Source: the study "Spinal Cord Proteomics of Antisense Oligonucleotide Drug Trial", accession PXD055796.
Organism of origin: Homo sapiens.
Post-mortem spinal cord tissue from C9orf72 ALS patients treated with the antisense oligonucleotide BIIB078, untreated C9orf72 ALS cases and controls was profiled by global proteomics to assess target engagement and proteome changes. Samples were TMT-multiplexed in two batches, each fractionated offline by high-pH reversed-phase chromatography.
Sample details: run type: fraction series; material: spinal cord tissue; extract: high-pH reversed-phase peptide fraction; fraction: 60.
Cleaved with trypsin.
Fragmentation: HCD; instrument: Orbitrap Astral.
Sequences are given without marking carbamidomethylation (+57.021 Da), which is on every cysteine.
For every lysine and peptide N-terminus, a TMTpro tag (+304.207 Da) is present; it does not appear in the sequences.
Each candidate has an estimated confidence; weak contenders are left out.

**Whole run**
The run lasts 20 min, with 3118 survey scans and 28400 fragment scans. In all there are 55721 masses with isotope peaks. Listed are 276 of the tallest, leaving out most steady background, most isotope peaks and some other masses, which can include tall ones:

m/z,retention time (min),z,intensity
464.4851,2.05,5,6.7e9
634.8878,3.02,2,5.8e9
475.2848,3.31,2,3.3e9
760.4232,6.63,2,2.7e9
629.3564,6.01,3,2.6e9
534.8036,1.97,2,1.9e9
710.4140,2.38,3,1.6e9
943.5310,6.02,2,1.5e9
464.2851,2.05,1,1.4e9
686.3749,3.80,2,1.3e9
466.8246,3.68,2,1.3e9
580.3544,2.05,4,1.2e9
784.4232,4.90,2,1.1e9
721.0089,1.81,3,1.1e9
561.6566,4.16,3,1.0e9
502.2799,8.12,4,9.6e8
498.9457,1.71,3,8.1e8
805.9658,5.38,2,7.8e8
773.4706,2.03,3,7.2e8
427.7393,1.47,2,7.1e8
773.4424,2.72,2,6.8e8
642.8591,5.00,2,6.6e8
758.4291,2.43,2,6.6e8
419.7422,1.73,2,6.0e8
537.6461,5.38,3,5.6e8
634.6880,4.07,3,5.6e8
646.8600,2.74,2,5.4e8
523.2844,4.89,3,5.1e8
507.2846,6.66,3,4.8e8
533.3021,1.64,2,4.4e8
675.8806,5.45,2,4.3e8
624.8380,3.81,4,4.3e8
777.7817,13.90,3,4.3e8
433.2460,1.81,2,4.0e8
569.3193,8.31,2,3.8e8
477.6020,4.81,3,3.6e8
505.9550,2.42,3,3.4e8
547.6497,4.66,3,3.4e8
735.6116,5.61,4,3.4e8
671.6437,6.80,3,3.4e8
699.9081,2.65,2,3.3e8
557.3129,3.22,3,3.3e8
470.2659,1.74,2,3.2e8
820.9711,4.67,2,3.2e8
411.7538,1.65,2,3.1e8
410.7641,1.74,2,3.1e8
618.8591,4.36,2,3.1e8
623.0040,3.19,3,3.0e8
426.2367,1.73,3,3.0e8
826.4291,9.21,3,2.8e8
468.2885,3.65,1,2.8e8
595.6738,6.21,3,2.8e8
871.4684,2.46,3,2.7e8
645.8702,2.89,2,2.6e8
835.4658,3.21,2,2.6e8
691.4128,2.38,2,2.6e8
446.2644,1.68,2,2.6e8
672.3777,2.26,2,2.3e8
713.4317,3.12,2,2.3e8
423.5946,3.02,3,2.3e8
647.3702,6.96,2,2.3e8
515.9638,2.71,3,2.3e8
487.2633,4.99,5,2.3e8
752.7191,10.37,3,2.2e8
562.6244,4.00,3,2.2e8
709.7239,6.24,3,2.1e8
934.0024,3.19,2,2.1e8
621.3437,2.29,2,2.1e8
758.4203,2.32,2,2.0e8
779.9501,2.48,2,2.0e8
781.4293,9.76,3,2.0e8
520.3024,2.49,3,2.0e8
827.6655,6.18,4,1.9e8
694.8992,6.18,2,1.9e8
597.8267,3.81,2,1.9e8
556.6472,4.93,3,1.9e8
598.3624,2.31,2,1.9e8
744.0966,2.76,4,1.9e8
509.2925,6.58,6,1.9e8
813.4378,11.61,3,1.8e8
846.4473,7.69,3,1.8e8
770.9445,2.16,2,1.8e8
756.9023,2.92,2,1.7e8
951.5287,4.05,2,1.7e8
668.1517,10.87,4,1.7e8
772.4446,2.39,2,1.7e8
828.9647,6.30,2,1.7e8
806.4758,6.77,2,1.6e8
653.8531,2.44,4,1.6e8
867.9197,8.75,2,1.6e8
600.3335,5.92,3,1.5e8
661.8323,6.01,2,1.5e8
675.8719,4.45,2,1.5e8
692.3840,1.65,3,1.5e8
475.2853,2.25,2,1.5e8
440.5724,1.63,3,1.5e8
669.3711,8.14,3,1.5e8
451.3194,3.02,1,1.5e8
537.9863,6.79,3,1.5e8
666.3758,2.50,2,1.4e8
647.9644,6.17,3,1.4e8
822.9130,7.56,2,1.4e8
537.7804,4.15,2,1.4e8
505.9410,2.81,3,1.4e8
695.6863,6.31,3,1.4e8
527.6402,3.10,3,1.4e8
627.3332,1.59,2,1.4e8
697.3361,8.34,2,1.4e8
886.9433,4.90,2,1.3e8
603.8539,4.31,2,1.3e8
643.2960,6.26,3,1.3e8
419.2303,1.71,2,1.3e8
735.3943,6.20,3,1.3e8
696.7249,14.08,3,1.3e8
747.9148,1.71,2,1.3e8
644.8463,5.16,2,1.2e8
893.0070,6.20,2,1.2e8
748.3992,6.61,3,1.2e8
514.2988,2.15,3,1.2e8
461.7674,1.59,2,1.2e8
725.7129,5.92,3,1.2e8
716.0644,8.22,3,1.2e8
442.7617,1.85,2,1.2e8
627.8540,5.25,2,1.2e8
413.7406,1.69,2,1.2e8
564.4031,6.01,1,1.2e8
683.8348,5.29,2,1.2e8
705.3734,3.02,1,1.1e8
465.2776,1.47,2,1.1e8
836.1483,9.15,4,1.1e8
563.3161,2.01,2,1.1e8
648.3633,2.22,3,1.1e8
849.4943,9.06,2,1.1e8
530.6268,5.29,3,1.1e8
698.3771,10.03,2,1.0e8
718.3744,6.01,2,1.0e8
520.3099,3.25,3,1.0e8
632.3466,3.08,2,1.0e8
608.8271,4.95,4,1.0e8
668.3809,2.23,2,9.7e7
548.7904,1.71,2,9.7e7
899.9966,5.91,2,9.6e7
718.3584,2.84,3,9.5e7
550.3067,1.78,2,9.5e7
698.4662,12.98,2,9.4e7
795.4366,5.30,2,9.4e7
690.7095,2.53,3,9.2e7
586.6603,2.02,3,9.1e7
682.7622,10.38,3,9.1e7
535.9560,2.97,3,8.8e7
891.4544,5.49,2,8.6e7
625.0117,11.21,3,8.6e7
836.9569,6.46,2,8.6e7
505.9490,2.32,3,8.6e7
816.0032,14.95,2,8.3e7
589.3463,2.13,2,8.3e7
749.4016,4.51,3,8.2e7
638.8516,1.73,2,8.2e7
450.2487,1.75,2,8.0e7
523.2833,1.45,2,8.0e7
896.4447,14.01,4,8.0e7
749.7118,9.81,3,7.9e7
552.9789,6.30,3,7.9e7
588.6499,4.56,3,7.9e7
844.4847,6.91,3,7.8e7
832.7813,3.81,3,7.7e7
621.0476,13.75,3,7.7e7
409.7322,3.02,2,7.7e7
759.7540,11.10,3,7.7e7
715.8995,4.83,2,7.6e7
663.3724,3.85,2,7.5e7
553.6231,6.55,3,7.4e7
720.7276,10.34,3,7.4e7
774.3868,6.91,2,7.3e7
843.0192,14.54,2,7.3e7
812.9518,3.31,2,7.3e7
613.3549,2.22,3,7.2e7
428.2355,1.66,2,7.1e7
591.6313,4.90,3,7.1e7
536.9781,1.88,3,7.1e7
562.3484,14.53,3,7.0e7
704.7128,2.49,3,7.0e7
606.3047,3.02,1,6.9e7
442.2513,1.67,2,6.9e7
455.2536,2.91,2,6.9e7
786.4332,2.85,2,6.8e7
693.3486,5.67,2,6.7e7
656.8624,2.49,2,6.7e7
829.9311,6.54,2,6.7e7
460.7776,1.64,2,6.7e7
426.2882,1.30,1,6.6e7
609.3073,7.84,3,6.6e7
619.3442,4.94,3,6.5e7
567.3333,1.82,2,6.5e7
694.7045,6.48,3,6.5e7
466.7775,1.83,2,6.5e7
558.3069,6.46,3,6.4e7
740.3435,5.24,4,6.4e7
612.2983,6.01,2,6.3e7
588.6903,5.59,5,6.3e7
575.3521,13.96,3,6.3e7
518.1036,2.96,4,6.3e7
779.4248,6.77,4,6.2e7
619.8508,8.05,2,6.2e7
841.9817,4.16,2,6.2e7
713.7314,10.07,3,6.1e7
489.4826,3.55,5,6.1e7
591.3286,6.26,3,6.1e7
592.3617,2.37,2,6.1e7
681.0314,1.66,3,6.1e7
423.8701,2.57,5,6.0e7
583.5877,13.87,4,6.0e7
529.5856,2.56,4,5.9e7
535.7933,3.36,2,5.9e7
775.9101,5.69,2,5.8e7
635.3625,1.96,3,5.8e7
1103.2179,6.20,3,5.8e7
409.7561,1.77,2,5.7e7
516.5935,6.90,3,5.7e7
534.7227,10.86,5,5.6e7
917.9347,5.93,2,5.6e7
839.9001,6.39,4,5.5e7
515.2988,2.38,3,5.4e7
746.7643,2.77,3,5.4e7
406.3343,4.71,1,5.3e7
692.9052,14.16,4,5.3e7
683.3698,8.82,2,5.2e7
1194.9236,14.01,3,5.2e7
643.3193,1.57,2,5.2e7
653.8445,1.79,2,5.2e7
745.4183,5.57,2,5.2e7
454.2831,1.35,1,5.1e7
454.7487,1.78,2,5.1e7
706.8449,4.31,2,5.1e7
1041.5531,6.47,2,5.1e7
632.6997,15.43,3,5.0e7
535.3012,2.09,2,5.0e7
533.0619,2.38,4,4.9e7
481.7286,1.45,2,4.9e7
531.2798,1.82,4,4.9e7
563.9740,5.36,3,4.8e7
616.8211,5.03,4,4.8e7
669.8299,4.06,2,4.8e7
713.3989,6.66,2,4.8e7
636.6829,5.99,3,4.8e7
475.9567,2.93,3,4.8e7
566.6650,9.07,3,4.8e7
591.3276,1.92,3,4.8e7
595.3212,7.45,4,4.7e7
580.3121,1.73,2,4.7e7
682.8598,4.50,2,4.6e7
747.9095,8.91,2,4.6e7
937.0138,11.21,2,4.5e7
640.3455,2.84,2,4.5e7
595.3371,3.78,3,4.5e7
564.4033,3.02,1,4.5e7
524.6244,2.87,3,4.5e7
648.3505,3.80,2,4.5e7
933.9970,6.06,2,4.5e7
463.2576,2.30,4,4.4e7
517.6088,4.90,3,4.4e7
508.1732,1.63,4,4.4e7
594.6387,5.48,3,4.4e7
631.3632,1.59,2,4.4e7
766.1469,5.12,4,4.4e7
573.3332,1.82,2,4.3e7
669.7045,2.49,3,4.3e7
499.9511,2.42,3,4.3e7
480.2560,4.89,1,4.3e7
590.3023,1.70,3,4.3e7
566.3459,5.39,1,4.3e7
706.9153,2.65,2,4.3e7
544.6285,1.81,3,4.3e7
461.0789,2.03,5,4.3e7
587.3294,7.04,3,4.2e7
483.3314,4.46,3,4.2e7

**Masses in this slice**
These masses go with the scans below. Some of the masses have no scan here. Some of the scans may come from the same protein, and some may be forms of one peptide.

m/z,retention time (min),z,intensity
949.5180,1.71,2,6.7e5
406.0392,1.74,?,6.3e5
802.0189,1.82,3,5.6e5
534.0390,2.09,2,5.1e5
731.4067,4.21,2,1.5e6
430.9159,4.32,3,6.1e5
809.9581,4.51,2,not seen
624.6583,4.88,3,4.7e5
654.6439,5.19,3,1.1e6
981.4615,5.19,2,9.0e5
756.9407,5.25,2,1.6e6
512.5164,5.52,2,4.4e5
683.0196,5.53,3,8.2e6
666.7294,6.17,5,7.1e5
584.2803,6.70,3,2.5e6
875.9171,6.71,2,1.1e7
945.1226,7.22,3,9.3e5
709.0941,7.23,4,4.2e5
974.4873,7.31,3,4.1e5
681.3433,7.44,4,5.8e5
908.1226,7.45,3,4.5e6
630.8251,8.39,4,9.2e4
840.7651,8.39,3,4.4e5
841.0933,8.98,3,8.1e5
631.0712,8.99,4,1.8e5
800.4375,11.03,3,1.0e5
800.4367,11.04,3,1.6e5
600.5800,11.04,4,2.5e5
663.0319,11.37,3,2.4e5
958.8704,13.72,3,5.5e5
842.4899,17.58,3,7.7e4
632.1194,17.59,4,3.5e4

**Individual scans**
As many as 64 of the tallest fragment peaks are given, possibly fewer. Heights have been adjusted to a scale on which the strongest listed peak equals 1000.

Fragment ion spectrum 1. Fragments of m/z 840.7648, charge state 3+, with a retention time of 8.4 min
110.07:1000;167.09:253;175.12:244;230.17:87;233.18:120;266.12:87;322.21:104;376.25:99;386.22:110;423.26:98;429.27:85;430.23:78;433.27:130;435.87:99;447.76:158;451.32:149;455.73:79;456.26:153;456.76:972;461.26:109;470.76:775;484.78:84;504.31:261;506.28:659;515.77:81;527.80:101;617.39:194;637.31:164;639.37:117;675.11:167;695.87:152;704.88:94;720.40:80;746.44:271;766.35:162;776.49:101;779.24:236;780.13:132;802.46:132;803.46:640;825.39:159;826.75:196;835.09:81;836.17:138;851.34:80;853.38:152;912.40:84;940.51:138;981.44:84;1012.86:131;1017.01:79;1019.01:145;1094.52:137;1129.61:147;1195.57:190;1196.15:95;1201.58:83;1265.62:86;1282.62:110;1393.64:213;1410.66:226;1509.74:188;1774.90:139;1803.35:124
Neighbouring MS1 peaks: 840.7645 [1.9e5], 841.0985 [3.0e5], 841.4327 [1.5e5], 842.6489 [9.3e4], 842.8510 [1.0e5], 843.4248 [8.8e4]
Identified fragments: y1 (175.12), y4 (637.31), y5 (766.35), y6 (853.38), y7 (981.44), y8 (1094.52), y9 (1195.57), y11 (1410.66), y12 (1509.74), b1 (376.25), b2 (504.31), b3 (617.39), b4 (746.44), b5 (803.46), b6 (940.51), b6++ (470.76), b7++ (506.28), y11-NH3 (1393.64), b11-H2O++ (704.88), precursor-NH3+++ (835.09), internal GHA (266.12), internal QSTL (430.23), imm(H) (110.07)
Putative peptide: AQLEGHAVQSTLQSEEWFR (firm, 99%)
From: Neurofilament heavy polypeptide (NEFH, P12036)

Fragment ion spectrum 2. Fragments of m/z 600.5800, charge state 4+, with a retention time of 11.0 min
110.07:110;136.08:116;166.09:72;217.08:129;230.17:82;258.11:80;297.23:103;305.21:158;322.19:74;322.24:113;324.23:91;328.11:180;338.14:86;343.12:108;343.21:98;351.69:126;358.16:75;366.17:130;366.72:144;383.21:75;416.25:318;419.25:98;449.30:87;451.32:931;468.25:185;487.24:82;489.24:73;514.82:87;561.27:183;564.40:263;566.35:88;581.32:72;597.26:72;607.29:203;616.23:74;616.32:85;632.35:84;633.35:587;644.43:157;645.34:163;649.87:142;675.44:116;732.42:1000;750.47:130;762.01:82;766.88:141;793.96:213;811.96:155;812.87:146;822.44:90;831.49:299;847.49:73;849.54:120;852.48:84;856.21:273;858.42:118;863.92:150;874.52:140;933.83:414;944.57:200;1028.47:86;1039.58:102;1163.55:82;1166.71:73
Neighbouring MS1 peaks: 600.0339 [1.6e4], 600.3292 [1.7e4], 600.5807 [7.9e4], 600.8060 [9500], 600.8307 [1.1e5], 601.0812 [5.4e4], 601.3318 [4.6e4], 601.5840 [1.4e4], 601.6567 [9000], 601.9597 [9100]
Identified fragments: y1 (451.32), y2 (564.40), y4 (750.47), y5 (849.54), b1 (419.25), b3 (633.35), b4 (732.42), b5 (831.49), b6 (944.57), y3-H2O (675.44), b3-NH3 (616.32), internal LED (358.16), tag ion (305.21)
Putative peptide: NVDVVLEDTCTVGEIK (firm, 99%)
From: FAS-associated factor 1 (FAF1, Q9UNN5)

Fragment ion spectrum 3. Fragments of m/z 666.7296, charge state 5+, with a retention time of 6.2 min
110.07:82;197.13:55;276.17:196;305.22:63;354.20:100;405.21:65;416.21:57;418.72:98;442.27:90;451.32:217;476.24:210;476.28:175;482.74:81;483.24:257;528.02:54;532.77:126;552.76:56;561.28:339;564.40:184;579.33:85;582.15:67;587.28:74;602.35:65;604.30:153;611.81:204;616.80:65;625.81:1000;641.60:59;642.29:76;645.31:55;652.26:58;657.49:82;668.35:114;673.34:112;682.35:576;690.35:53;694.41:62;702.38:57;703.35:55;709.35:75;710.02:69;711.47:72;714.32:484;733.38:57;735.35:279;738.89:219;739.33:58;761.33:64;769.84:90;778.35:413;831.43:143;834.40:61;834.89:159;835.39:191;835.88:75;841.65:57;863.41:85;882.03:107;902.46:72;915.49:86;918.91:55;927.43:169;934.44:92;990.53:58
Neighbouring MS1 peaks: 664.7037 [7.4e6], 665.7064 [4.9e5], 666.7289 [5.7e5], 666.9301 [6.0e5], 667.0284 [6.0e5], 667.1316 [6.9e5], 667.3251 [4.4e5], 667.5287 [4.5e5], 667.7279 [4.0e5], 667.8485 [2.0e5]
Identified fragments: no ion series assigned
Putative peptide: unidentified

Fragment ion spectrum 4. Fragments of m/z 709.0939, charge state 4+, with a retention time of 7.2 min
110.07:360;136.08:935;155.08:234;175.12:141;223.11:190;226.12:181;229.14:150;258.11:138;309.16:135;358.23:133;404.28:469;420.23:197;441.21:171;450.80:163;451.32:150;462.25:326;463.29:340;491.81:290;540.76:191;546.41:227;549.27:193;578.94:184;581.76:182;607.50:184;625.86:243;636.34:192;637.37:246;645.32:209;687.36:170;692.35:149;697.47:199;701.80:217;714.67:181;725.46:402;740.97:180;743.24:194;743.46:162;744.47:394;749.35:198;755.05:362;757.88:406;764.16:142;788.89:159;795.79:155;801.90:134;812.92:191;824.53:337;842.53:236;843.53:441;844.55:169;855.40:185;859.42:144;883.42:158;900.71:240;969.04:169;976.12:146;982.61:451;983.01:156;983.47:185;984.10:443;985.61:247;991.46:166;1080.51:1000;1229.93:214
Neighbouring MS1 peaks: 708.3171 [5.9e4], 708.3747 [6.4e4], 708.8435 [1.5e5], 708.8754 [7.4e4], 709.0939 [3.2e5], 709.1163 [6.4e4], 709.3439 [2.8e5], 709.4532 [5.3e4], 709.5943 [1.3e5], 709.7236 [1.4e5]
Identified fragments: y1 (175.12), y4 (462.25), y6 (692.35), y7 (855.40), y9 (983.47), y10 (1080.51), y10++ (540.76), b1 (404.28), b4 (725.46), b5 (824.53), b6++ (463.29), b7 (982.61), b7++ (491.81), b10++ (687.36), a4 (697.47), internal PGA (226.12), imm(H) (110.07), imm(Y) (136.08)
Putative peptide: VAHIVTGEM[+15.9949]DSYEPGAYTEGVMR with an M+1 precursor (firm, 99%)
From: Catenin alpha-3 (CTNNA3, Q9UI47)

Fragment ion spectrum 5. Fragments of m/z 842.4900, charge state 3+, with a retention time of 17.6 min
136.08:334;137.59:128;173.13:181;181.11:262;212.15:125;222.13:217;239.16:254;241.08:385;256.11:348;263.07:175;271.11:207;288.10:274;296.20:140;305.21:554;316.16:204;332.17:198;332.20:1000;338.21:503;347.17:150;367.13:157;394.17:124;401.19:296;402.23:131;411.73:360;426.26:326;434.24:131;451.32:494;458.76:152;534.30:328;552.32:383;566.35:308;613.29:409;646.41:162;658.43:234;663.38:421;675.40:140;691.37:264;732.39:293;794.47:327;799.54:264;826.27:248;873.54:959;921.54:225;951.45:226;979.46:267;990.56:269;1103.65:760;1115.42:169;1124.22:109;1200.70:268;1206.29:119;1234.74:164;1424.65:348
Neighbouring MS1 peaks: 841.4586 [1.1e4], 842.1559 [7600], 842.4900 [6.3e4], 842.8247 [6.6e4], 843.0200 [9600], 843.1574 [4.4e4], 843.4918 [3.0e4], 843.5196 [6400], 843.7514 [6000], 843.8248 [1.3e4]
Identified fragments: y1 (451.32), y2 (566.35), y3++ (332.20), y5 (873.54), b3 (675.40), b5 (921.54), b8 (1234.74), b6-H2O (990.56), b7-H2O (1103.65), tag ion (305.21)
Putative peptide: LEQFVSILM[+15.9949]ASIPLPDK (good, 90%)
From: Purine nucleoside phosphorylase (PNP, P00491)

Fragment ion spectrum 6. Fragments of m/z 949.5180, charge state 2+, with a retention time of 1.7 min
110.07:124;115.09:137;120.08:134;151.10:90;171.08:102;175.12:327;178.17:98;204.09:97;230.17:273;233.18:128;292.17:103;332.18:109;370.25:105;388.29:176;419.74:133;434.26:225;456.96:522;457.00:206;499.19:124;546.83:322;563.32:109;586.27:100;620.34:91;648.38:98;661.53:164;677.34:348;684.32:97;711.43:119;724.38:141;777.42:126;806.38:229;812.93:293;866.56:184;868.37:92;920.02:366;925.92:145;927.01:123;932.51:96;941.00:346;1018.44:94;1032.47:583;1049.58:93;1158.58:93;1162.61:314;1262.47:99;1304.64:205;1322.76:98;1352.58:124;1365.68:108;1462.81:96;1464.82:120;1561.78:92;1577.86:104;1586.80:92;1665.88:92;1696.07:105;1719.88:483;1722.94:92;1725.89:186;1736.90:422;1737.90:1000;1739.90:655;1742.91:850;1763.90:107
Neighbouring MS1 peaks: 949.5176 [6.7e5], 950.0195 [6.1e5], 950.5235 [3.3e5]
Identified fragments: y1 (175.12), y6 (677.34), y7 (806.38), y9 (1032.47), b1 (434.26), b2 (866.56), b6 (1322.76), b9++ (812.93), y10-NH3++ (724.38), precursor-NH3++ (941.00)
Putative peptide: EKPEETCAAVR (firm, 99%)
From: Catenin alpha-3 (CTNNA3, Q9UI47)

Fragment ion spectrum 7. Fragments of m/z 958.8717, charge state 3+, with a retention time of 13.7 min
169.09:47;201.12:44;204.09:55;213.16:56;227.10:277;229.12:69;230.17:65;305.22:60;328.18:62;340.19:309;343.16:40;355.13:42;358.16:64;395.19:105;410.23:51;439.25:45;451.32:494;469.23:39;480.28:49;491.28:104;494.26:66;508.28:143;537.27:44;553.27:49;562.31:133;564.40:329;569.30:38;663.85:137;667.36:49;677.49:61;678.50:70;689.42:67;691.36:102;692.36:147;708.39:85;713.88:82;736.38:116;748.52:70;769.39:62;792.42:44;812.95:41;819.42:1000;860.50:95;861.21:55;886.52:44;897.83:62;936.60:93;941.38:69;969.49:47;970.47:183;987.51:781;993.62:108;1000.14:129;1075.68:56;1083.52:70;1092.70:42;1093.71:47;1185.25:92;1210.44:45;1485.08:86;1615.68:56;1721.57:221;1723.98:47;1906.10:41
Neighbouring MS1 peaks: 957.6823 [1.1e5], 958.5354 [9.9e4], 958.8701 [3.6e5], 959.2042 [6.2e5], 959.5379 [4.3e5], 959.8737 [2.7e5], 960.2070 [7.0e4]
Identified fragments: y1 (451.32), y2 (564.40), y3 (677.49), y4 (748.52), y6 (936.60), y7 (993.62), y8 (1092.70), b2 (491.28), b3 (562.31), b4 (691.36), b5 (819.42), b7 (987.51), b7-H2O (969.49), b7-NH3 (970.47), internal VE-CO (201.12), internal LV (213.16), internal PE (227.10), internal VE (229.12), internal VEV (328.18), internal PEL (340.19), internal EVE (358.16), internal PAPE (395.19), internal PELV (439.25), internal PAPEL (508.28), internal PELVEV (667.36), y8 M+1 (1093.71)
Putative peptide: GEAEQPAPELVEVEVGSTALLK (firm, 99%)
From: Cell surface glycoprotein MUC18 (MCAM, P43121)

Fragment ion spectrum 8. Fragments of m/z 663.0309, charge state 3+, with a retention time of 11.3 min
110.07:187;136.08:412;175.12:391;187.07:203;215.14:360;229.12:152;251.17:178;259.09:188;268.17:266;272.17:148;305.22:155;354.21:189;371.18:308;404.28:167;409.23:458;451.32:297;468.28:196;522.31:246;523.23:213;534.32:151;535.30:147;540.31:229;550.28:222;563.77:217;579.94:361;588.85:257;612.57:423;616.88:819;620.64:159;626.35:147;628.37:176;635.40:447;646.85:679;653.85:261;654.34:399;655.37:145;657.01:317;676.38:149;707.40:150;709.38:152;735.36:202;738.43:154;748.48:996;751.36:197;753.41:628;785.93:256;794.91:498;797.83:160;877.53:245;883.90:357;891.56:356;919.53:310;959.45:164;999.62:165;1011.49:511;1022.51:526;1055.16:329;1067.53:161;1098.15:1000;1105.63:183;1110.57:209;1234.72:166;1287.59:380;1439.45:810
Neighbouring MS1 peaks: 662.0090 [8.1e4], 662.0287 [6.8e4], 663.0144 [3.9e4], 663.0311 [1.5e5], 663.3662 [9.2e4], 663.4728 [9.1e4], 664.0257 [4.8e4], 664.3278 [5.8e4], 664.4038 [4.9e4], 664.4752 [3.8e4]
Identified fragments: y1 (175.12), y2 (272.17), y3 (409.23), y4 (522.31), y5 (635.40), y6 (748.48), y7 (877.53), y9 (1105.63), b1 (468.28), b3 (654.34), b4 (753.41), b6 (1011.49), b7 (1110.57), a3 (626.35), imm(H) (110.07), imm(Y) (136.08)
Putative peptide: YGEVEEVEILLHPR (firm, 99%)
From: Histone-lysine N-methyltransferase SETD1A (SETD1A, O15047)

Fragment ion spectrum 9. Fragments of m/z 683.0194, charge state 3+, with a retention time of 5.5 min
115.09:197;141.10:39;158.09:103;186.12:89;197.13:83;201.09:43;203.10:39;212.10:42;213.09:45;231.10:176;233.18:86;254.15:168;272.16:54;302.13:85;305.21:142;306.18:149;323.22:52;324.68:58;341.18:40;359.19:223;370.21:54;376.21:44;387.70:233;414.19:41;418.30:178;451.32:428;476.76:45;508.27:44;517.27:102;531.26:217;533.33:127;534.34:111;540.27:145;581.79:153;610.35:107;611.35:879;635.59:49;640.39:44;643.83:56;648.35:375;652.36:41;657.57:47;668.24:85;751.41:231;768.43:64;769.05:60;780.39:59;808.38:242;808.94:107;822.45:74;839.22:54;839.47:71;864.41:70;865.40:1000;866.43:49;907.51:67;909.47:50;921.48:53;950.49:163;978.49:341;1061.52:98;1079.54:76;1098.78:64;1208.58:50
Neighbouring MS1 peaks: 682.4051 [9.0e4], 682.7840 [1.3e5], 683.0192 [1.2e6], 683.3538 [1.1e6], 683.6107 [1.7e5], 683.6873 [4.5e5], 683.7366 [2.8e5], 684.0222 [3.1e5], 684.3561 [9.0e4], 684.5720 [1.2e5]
Identified fragments: y1 (451.32), y2 (611.35), y2++ (306.18), y3 (768.43), y4 (839.47), b1 (418.30), b2 (533.33), b3 (648.35), b4 (808.38), b5 (865.40), b6 (978.49), b7 (1079.54), b8 (1208.58), y3-NH3 (751.41), y3-NH3++ (376.21), y4-NH3 (822.45), b7-H2O (1061.52), a4 (780.39), a6 (950.49), internal EA (201.09), internal TE-CO (203.10), internal TE-H2O (213.09), internal TE (231.10), internal GLT-H2O (254.15), internal GLT (272.16), internal TEA (302.13), tag ion (305.21)
Putative peptide: LDDCGLTEAR[+0.9840]CK (good, 90%)
From: Ribonuclease inhibitor (RNH1, P13489)

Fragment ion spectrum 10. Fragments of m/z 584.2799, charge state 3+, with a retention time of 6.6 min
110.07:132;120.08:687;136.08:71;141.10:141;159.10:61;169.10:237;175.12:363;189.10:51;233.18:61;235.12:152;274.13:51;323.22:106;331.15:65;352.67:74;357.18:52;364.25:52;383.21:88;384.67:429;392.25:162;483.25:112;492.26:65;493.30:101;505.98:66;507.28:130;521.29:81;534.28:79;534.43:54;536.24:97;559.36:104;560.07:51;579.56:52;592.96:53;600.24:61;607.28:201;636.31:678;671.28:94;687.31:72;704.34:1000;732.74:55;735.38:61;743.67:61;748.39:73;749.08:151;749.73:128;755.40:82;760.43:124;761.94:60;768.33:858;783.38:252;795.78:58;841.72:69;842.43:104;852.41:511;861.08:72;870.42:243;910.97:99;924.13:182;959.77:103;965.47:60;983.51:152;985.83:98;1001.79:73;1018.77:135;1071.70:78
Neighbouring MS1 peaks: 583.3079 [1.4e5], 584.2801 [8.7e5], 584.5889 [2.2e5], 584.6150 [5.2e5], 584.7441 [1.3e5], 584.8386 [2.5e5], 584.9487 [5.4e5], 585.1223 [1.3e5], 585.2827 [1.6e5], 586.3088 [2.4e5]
Identified fragments: y1 (175.12), y4 (600.24), y5 (671.28), y6 (768.33), y6++ (384.67), b1 (392.25), b2 (521.29), b3 (636.31), b4 (783.38), b5 (870.42), b6 (983.51), y4-CH4SO (536.24), y5-CH4SO (607.28), y6-CH4SO (704.34), y6-CH4SO++ (352.67), b5-H2O (852.41), a1 (364.25), a2 (493.30), internal PA-CO (141.10), internal PA (169.10), imm(F) (120.08), imm(Y) (136.08)
Putative peptide: SEDFSLPAYM[+15.9949]DR (firm, 99%)
From: Cytochrome c oxidase subunit 4 isoform 1, mitochondrial (COX4I1, P13073)

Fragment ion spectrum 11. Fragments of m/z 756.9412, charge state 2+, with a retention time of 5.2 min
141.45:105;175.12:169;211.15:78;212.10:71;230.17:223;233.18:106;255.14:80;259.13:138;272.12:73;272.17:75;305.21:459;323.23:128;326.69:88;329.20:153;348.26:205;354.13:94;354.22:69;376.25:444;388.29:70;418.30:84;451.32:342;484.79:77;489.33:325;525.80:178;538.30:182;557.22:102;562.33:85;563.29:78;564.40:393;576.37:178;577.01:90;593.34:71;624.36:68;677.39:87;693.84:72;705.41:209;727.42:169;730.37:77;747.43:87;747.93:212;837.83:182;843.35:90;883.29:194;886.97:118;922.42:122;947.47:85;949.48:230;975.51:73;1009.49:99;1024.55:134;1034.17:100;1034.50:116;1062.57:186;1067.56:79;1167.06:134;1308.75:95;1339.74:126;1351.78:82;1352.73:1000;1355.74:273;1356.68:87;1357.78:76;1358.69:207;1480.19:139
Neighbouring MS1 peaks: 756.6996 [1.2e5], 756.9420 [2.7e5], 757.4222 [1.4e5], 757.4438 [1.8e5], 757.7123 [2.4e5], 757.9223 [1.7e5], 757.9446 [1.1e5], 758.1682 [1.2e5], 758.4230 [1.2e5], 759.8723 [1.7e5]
Identified fragments: y1 (451.32), y2 (564.40), y6 (1024.55), b1 (376.25), b2 (489.33), b3 (576.37), b4 (705.41), b6 (949.48), b7 (1062.57), a1 (348.26), precursor-H2O++ (747.93), tag ion (305.21)
Putative peptide: ALSEEDLK (firm, 99%)
From: PH and SEC7 domain-containing protein 3 (PSD3, Q9NYI0)

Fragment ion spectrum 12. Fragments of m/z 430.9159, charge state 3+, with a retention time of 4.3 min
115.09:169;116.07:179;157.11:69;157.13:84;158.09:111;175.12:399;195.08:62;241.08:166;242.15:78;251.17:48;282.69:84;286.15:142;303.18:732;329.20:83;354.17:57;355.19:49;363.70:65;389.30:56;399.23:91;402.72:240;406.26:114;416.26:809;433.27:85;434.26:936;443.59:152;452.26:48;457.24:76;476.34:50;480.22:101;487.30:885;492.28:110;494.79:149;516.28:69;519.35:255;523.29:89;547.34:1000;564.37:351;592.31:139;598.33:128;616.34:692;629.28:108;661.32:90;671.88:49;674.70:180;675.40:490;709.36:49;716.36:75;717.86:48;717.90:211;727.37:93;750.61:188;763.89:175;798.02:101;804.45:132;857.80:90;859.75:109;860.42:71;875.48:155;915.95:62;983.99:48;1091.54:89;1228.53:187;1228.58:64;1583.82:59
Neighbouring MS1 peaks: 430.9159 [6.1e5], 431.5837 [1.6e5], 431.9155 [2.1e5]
Identified fragments: y1 (175.12), y3 (303.18), y4 (416.26), y5 (487.30), y6 (616.34), b1 (434.26), b2 (547.34), b3 (675.40), b4 (804.45), b5 (875.48), y1-H2O (157.11), y1-NH3 (158.09), y3-NH3 (286.15), y4-NH3 (399.23), y6-H2O (598.33), y7-NH3 (727.37), y7-H2O++ (363.70), a1 (406.26), a2 (519.35), internal LQ (242.15)
Putative peptide: ELQEALGAR (firm, 99%)
From: Synemin (SYNM, O15061)

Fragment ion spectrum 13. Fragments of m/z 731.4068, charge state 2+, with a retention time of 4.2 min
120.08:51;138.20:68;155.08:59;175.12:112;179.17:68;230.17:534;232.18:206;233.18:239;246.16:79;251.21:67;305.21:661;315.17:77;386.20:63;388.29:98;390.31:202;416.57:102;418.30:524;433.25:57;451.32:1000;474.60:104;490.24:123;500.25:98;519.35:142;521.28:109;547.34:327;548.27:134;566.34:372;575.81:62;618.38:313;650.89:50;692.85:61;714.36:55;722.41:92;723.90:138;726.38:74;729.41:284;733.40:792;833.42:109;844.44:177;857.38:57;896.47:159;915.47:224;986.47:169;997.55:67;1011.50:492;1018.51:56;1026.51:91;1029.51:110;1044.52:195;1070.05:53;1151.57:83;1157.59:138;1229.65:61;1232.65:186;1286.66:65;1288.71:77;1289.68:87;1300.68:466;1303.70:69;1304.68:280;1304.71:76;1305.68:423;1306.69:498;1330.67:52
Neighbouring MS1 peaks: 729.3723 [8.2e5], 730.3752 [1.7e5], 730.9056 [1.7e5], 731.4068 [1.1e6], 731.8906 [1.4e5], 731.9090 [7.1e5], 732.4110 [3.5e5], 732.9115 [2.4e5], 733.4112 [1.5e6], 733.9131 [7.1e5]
Identified fragments: y1 (451.32), y2 (566.34), y3 (729.41), y4 (844.44), y5 (915.47), y6 (1044.52), b1 (418.30), b2 (547.34), b3 (618.38), b4 (733.40), b5 (896.47), b6 (1011.50), y6-H2O (1026.51), a1 (390.31), precursor-H2O++ (722.41), tag ion (305.21)
Putative peptide: LEADYDK (firm, 99%)
From: Regulator of nonsense transcripts 1 (UPF1, Q92900)

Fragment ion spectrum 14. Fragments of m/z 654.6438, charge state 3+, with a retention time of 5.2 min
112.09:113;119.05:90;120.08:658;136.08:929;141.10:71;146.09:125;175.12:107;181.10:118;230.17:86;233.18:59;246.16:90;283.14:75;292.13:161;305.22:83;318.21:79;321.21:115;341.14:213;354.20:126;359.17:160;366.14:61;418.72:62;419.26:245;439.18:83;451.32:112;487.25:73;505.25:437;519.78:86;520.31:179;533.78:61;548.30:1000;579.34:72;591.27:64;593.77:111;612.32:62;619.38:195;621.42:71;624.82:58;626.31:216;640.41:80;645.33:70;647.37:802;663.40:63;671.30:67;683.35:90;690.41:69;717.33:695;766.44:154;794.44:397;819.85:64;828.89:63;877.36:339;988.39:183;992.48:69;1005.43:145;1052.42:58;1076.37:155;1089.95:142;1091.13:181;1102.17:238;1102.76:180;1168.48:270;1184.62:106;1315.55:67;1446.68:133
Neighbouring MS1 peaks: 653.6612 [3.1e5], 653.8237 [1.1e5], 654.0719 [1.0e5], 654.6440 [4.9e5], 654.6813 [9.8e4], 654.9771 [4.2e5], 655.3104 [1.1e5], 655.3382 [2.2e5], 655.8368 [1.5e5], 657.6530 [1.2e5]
Identified fragments: y1 (175.12), y2 (246.16), y4 (505.25), y6 (717.33), y6++ (359.17), y7 (877.36), y7++ (439.18), y8 (1005.43), y9 (1168.48), y10 (1315.55), b1 (419.26), b2 (548.30), b3 (647.37), b4 (794.44), y4-H2O (487.25), y8-NH3 (988.39), a2 (520.31), a3 (619.38), a4 (766.44), internal YQ (292.13), internal PDQ (341.14), imm(R-NH3) (112.09), imm(F) (120.08), imm(Y) (136.08), tag ion (305.22)
Putative peptide: NEVFYQCPDQMAR (firm, 99%)
From: F-box only protein 3 (FBXO3, Q9UK99)

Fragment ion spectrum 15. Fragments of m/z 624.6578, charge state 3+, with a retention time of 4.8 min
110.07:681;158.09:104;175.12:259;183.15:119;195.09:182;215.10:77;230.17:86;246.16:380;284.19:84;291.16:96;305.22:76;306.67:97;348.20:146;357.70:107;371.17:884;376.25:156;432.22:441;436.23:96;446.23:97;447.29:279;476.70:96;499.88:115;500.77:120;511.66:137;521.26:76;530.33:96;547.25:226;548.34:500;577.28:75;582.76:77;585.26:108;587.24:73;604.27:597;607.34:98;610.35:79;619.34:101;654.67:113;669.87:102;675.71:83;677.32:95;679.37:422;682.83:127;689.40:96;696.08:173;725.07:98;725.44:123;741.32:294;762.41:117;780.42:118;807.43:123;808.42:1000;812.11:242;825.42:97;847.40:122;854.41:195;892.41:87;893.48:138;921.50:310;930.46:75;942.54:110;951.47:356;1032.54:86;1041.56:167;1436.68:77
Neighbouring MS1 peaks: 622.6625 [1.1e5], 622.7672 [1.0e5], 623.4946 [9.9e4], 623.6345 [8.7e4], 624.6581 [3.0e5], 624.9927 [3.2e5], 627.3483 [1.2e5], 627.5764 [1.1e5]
Identified fragments: y1 (175.12), y2 (246.16), y4 (432.22), y5 (547.25), y6 (604.27), y7 (741.32), y7++ (371.17), y8 (854.41), y9 (951.47), b1 (376.25), b2 (447.29), b3 (548.34), b4 (679.37), b5 (808.42), b6 (921.50), y1-NH3 (158.09), y6-NH3 (587.24), b3-H2O (530.33), a5 (780.42), internal HG (195.09), internal PIH (348.20), internal PIHGN[+0.9840]G (577.28), imm(H) (110.07), tag ion (305.22)
Putative peptide: AATMEIPIHGN[+0.9840]GEAR (firm, 99%)
From: Arfaptin-2 (ARFIP2, P53365)

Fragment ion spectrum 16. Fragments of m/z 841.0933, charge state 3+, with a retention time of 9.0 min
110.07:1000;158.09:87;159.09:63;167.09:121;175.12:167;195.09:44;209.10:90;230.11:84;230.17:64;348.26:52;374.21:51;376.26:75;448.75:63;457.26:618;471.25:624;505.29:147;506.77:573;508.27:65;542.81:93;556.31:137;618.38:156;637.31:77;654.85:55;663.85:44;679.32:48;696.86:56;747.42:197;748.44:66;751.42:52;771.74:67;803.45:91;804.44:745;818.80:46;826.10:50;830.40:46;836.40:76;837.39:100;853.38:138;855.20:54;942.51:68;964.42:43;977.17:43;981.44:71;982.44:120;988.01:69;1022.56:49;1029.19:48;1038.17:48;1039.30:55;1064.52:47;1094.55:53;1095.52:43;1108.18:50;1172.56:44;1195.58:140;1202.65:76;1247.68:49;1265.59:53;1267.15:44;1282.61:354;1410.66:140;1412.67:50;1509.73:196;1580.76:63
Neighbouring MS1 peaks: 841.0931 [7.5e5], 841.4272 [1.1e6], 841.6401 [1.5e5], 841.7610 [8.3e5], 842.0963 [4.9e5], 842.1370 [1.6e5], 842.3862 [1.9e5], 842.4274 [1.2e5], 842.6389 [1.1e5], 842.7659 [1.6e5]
Relative to scan 1, the neutral mass is about 0.99 Da heavier. The peaks in common include that scan's b1, y1, y4, y6, y7, y9, y11 and y12. Shifted by that mass, divided by the ion's charge: scan 1's b2 to 505.29, b3 to 618.38, b4 to 747.42, b5 to 804.44, b6++ to 471.25.
Identified fragments: y1 (175.12), y3 (508.27), y4 (637.31), y6 (853.38), y7 (981.44), y9 (1195.58), y10 (1282.61), y11 (1410.66), y12 (1509.73), y13 (1580.76), b1 (376.26), b2 (505.29), b3 (618.38), b4 (747.42), b5 (804.44), b6++ (471.25), b7++ (506.77), b8++ (556.31), b10++ (663.85), y1-NH3 (158.09), y7-NH3 (964.42), y10-NH3 (1265.59), y18-H2O++ (1064.52), b10-H2O++ (654.85), a1 (348.26), internal GH-CO (167.09), internal GH (195.09), internal HA (209.10), imm(H) (110.07), imm(W) (159.09)
Putative peptide: AQ[+0.9840]LEGHAVQSTLQSEEWFR (firm, 99%)
From: Neurofilament heavy polypeptide (NEFH, P12036)

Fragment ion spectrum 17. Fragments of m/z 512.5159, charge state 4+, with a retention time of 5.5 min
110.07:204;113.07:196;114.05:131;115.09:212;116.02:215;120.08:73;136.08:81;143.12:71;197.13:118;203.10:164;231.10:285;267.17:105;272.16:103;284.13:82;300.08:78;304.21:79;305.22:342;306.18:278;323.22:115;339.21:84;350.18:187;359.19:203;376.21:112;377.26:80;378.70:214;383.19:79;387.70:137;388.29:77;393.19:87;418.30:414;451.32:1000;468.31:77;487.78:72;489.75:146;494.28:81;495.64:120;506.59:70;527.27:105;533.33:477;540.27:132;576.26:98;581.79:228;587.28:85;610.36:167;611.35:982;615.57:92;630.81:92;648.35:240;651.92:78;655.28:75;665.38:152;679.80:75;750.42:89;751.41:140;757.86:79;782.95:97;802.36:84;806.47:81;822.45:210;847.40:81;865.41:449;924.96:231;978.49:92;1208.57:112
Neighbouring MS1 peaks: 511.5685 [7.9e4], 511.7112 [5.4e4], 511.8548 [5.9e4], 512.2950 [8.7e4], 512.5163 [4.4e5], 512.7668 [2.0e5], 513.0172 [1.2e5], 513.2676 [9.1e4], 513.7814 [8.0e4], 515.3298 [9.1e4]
Identified fragments: y1 (451.32), y2 (611.35), y2++ (306.18), b1 (418.30), b2 (533.33), b3 (648.35), b5 (865.41), b6 (978.49), b8 (1208.57), y3-NH3 (750.42), b5-H2O (847.40), internal GLT (272.16), tag ion (305.22)
Putative peptide: LDDCGLTEARCK with an M+1 precursor (good, 90%)
From: Ribonuclease inhibitor (RNH1, P13489)

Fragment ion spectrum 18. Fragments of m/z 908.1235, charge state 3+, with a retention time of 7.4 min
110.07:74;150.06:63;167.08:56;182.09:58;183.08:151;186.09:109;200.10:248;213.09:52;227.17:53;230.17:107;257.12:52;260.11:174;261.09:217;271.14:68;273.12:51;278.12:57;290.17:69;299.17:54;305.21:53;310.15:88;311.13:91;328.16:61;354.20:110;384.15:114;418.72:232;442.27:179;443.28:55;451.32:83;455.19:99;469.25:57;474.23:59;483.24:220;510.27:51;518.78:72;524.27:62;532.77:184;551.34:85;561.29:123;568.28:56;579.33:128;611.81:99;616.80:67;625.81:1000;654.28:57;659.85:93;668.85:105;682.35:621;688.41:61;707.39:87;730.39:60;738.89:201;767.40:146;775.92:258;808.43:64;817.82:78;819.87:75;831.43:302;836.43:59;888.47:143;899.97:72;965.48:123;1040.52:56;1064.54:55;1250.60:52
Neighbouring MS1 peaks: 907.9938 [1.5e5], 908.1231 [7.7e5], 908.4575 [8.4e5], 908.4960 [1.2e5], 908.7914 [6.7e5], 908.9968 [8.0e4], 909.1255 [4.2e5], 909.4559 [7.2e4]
Identified fragments: y1 (150.06), y2 (278.12), b1 (442.27), b2 (579.33), b2++ (290.17), b3 (707.39), b3++ (354.20), b4 (836.43), b4++ (418.72), b5 (965.48), b5++ (483.24), b6 (1064.54), b6++ (532.77), b7++ (561.29), b8 (1250.60), b8++ (625.81), b9++ (682.35), b10++ (738.89), b11++ (767.40), b12++ (831.43), y2-H2O (260.11), y2-NH3 (261.09), b5-H2O++ (474.23), b6-NH3++ (524.27), b8-H2O++ (616.80), a2 (551.34), internal GQ (186.09), internal AQ (200.10), internal LL (227.17), internal AAQ (271.14), internal QGS (273.12), internal LGQ (299.17), internal QAQ (328.16), imm(H) (110.07), tag ion (305.21)
Putative peptide: HHQEEVGELLGQIQGSGAAQAQM (firm, 99%)
From: Neurofilament heavy polypeptide (NEFH, P12036)

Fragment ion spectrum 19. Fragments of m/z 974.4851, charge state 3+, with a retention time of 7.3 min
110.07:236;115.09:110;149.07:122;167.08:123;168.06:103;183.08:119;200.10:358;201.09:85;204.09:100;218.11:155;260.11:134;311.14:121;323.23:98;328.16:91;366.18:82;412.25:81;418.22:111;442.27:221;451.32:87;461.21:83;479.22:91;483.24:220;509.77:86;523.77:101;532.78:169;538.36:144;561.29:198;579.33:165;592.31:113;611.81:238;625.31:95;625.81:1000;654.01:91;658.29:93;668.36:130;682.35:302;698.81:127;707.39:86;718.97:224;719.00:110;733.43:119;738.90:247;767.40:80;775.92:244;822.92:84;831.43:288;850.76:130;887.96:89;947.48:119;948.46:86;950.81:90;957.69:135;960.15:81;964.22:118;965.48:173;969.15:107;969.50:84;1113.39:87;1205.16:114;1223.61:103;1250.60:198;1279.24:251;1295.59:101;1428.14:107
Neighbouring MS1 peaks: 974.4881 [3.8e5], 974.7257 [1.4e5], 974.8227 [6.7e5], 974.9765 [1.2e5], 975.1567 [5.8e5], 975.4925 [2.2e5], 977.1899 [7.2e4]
Compared with scan 18, this peptide measures about 199.08 Da heavier. Shared peaks include scan 18's b6++, b7++, b8, b8++, b9++, b10++, b11++ and b12++.
Identified fragments: y2 (218.11), b1 (442.27), b2 (579.33), b3 (707.39), b5 (965.48), b5++ (483.24), b6++ (532.78), b7++ (561.29), b8 (1250.60), b8++ (625.81), b9++ (682.35), b10++ (738.90), b11++ (767.40), b12++ (831.43), b13++ (887.96), y2-H2O (200.10), y2-NH3 (201.09), b5-H2O (947.48), b5-NH3 (948.46), b6-H2O++ (523.77), b12-NH3++ (822.92), internal QM (260.11), internal QAQ (328.16), internal LLGQ (412.25), imm(H) (110.07)
Putative peptide: HHQEEVGELLGQIQGSGAAQAQMQA (firm, 99%)
From: Neurofilament heavy polypeptide (NEFH, P12036)

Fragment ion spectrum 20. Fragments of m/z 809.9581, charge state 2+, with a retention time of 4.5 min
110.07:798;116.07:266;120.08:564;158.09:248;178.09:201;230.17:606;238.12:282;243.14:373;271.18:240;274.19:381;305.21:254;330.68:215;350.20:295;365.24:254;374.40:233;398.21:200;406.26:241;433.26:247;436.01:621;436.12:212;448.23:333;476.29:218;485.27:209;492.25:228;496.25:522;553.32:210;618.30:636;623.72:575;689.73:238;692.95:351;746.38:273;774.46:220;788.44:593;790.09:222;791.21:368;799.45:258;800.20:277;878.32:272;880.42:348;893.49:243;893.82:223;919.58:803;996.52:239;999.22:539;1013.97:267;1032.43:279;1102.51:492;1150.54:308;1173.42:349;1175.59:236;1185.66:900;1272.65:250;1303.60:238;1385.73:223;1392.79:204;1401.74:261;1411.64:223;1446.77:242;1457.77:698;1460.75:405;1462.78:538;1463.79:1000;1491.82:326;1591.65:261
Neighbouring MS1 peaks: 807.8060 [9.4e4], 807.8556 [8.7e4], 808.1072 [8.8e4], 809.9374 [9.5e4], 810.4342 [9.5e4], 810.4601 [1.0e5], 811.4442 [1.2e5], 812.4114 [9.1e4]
Identified fragments: no ion series assigned
Putative peptide: unidentified

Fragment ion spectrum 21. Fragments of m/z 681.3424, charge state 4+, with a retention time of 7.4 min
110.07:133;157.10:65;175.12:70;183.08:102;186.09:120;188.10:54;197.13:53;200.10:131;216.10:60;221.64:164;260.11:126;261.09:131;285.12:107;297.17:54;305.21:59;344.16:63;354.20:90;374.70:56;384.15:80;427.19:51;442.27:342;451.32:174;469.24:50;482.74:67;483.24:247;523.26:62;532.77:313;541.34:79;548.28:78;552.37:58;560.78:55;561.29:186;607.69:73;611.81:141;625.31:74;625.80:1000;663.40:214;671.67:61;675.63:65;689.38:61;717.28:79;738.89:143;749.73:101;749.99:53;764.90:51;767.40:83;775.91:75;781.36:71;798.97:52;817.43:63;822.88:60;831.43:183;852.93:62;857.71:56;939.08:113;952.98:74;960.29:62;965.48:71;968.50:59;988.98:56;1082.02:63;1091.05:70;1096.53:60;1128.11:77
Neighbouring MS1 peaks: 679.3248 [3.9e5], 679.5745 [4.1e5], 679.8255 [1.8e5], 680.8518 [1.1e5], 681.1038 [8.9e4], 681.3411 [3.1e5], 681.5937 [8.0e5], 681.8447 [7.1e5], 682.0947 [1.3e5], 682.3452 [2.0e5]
Same neutral mass as scan 18, at another charge and at about the same time. The peaks in common include that scan's b5, b5++, b6++, b7++, b8++, b10++, b11++ and b12++.
Identified fragments: b1 (442.27), b1++ (221.64), b3++ (354.20), b5 (965.48), b5++ (483.24), b6++ (532.77), b7++ (561.29), b8++ (625.80), b10++ (738.89), b11++ (767.40), b12++ (831.43), y2-H2O (260.11), y2-NH3 (261.09), b3-H2O (689.38), internal VG (157.10), internal GQ (186.09), internal AQ (200.10), internal SGA (216.10), imm(H) (110.07), tag ion (305.21)
Putative peptide: HHQEEVGELLGQIQGSGAAQAQM (good, 90%)
From: Neurofilament heavy polypeptide (NEFH, P12036)

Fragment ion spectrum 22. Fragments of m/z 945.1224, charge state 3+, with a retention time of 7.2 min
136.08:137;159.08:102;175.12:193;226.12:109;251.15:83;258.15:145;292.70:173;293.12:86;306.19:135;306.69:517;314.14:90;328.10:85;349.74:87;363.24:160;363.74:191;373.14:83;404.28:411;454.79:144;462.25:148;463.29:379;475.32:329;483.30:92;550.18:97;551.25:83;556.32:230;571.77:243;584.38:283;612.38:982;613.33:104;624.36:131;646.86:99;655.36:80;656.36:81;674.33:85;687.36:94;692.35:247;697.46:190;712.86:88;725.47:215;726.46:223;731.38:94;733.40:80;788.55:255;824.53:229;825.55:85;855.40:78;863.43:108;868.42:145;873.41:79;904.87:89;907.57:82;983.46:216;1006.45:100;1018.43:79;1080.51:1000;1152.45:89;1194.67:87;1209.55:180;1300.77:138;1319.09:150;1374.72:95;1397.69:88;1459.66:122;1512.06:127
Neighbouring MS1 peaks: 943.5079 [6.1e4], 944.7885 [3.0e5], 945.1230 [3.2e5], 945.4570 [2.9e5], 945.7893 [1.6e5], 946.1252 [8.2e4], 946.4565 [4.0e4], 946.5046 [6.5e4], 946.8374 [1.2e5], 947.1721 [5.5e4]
Identified fragments: y1 (175.12), y4 (462.25), y6 (692.35), y7 (855.40), y9 (983.46), y10 (1080.51), y11 (1209.55), y13 (1459.66), b1 (404.28), b2 (475.32), b3 (612.38), b3++ (306.69), b4 (725.47), b4++ (363.24), b5 (824.53), b6++ (463.29), b8++ (556.32), b10++ (687.36), y6-H2O (674.33), b6-H2O (907.57), a3 (584.38), a4 (697.46), internal TG (159.08), internal PGA (226.12), internal HI (251.15), internal VTG (258.15), imm(Y) (136.08), b4++ M+1 (363.74)
Putative peptide: VAHIVTGEM[+15.9949]DSYEPGAYTEGVMR with an M+1 precursor (firm, 99%)
From: Catenin alpha-3 (CTNNA3, Q9UI47)

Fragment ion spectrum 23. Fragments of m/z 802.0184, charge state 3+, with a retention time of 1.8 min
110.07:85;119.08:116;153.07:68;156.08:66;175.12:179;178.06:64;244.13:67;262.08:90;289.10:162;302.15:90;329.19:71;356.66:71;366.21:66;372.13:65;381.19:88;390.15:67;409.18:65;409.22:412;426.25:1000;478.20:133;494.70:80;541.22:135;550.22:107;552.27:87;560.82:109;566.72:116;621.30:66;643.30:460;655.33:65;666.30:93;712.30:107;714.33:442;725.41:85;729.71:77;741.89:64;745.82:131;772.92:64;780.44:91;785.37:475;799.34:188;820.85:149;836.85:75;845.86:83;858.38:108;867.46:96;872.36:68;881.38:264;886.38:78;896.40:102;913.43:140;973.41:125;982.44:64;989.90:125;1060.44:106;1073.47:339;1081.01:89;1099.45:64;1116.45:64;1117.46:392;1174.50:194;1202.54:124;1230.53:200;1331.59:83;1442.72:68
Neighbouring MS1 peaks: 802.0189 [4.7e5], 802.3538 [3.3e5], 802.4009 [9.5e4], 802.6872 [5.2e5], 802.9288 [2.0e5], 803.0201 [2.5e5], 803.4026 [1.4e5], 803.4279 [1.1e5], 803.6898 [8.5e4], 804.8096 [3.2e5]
Identified fragments: y1 (175.12), y3 (329.19), y4 (426.25), y6 (643.30), y7 (714.33), y8 (785.37), y9 (913.43), y10 (1073.47), y11 (1174.50), b2 (552.27), b3 (712.30), b4 (799.34), b5 (886.38), b6 (973.41), b7 (1060.44), b8 (1117.46), b9 (1230.53), b10 (1331.59), y4-NH3 (409.22), y9-NH3 (896.40), b8-H2O (1099.45), a5 (858.38), a9 (1202.54), internal TC (262.08), internal CQ (289.10), internal TCQ-H2O (372.13), internal TCQ (390.15)
Putative peptide: CSCSSSSGLTCQAAGCPPGR (firm, 99%)
From: IgGFc-binding protein (FCGBP, Q9Y6R7)

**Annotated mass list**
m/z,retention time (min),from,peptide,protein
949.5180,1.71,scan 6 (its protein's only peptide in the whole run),EKPEETCAAVR,CTNNA3 (rests on one peptide)
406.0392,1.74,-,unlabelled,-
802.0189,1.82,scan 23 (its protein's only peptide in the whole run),CSCSSSSGLTCQAAGCPPGR,FCGBP (rests on one peptide)
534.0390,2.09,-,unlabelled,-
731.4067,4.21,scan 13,LEADYDK,UPF1
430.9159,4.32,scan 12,ELQEALGAR,SYNM
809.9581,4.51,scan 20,unlabelled,-
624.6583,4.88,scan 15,AATMEIPIHGN[+0.9840]GEAR,ARFIP2
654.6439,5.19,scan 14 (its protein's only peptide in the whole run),NEVFYQCPDQMAR,FBXO3 (rests on one peptide)
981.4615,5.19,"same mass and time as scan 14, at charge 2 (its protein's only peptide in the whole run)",NEVFYQCPDQMAR,FBXO3 (rests on one peptide)
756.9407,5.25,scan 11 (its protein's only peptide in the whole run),ALSEEDLK,PSD3 (rests on one peptide)
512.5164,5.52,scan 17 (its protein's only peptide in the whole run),LDDCGLTEARCK with an M+1 precursor,RNH1 (rests on one peptide)
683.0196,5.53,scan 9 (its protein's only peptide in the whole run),LDDCGLTEAR[+0.9840]CK,RNH1 (rests on one peptide)
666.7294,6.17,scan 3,unlabelled,-
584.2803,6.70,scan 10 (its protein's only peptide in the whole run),SEDFSLPAYM[+15.9949]DR,COX4I1 (rests on one peptide)
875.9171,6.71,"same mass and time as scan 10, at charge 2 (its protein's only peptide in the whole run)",SEDFSLPAYM[+15.9949]DR,COX4I1 (rests on one peptide)
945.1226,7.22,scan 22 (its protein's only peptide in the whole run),VAHIVTGEM[+15.9949]DSYEPGAYTEGVMR with an M+1 precursor,CTNNA3 (rests on one peptide)
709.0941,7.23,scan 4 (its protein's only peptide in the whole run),VAHIVTGEM[+15.9949]DSYEPGAYTEGVMR with an M+1 precursor,CTNNA3 (rests on one peptide)
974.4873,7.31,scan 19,HHQEEVGELLGQIQGSGAAQAQMQA,NEFH
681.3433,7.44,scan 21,HHQEEVGELLGQIQGSGAAQAQM,NEFH
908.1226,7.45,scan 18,HHQEEVGELLGQIQGSGAAQAQM,NEFH
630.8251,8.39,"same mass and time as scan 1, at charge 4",AQLEGHAVQSTLQSEEWFR,NEFH
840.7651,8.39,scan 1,AQLEGHAVQSTLQSEEWFR,NEFH
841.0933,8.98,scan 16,AQ[+0.9840]LEGHAVQSTLQSEEWFR,NEFH
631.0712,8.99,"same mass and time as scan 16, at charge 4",AQ[+0.9840]LEGHAVQSTLQSEEWFR,NEFH
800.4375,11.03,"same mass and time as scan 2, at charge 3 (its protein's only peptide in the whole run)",NVDVVLEDTCTVGEIK,FAF1 (rests on one peptide)
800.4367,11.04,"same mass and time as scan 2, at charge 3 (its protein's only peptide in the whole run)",NVDVVLEDTCTVGEIK,FAF1 (rests on one peptide)
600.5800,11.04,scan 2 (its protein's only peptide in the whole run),NVDVVLEDTCTVGEIK,FAF1 (rests on one peptide)
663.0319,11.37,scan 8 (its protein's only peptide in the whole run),YGEVEEVEILLHPR,SETD1A (rests on one peptide)
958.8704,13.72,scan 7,GEAEQPAPELVEVEVGSTALLK,MCAM
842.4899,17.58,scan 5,LEQFVSILM[+15.9949]ASIPLPDK,PNP
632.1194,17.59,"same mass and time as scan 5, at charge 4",LEQFVSILM[+15.9949]ASIPLPDK,PNP

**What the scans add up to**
- Scans 1, 16, 18, 19 and 21: 3 peptides of Neurofilament heavy polypeptide (NEFH, P12036). These scans cover residues 233-257 and 276-294 of its 1020 residues.
- Scans 4, 6 and 22: 2 peptides of Catenin alpha-3 (CTNNA3, Q9UI47). These scans cover residues 547-569 and 862-872 of its 895 residues.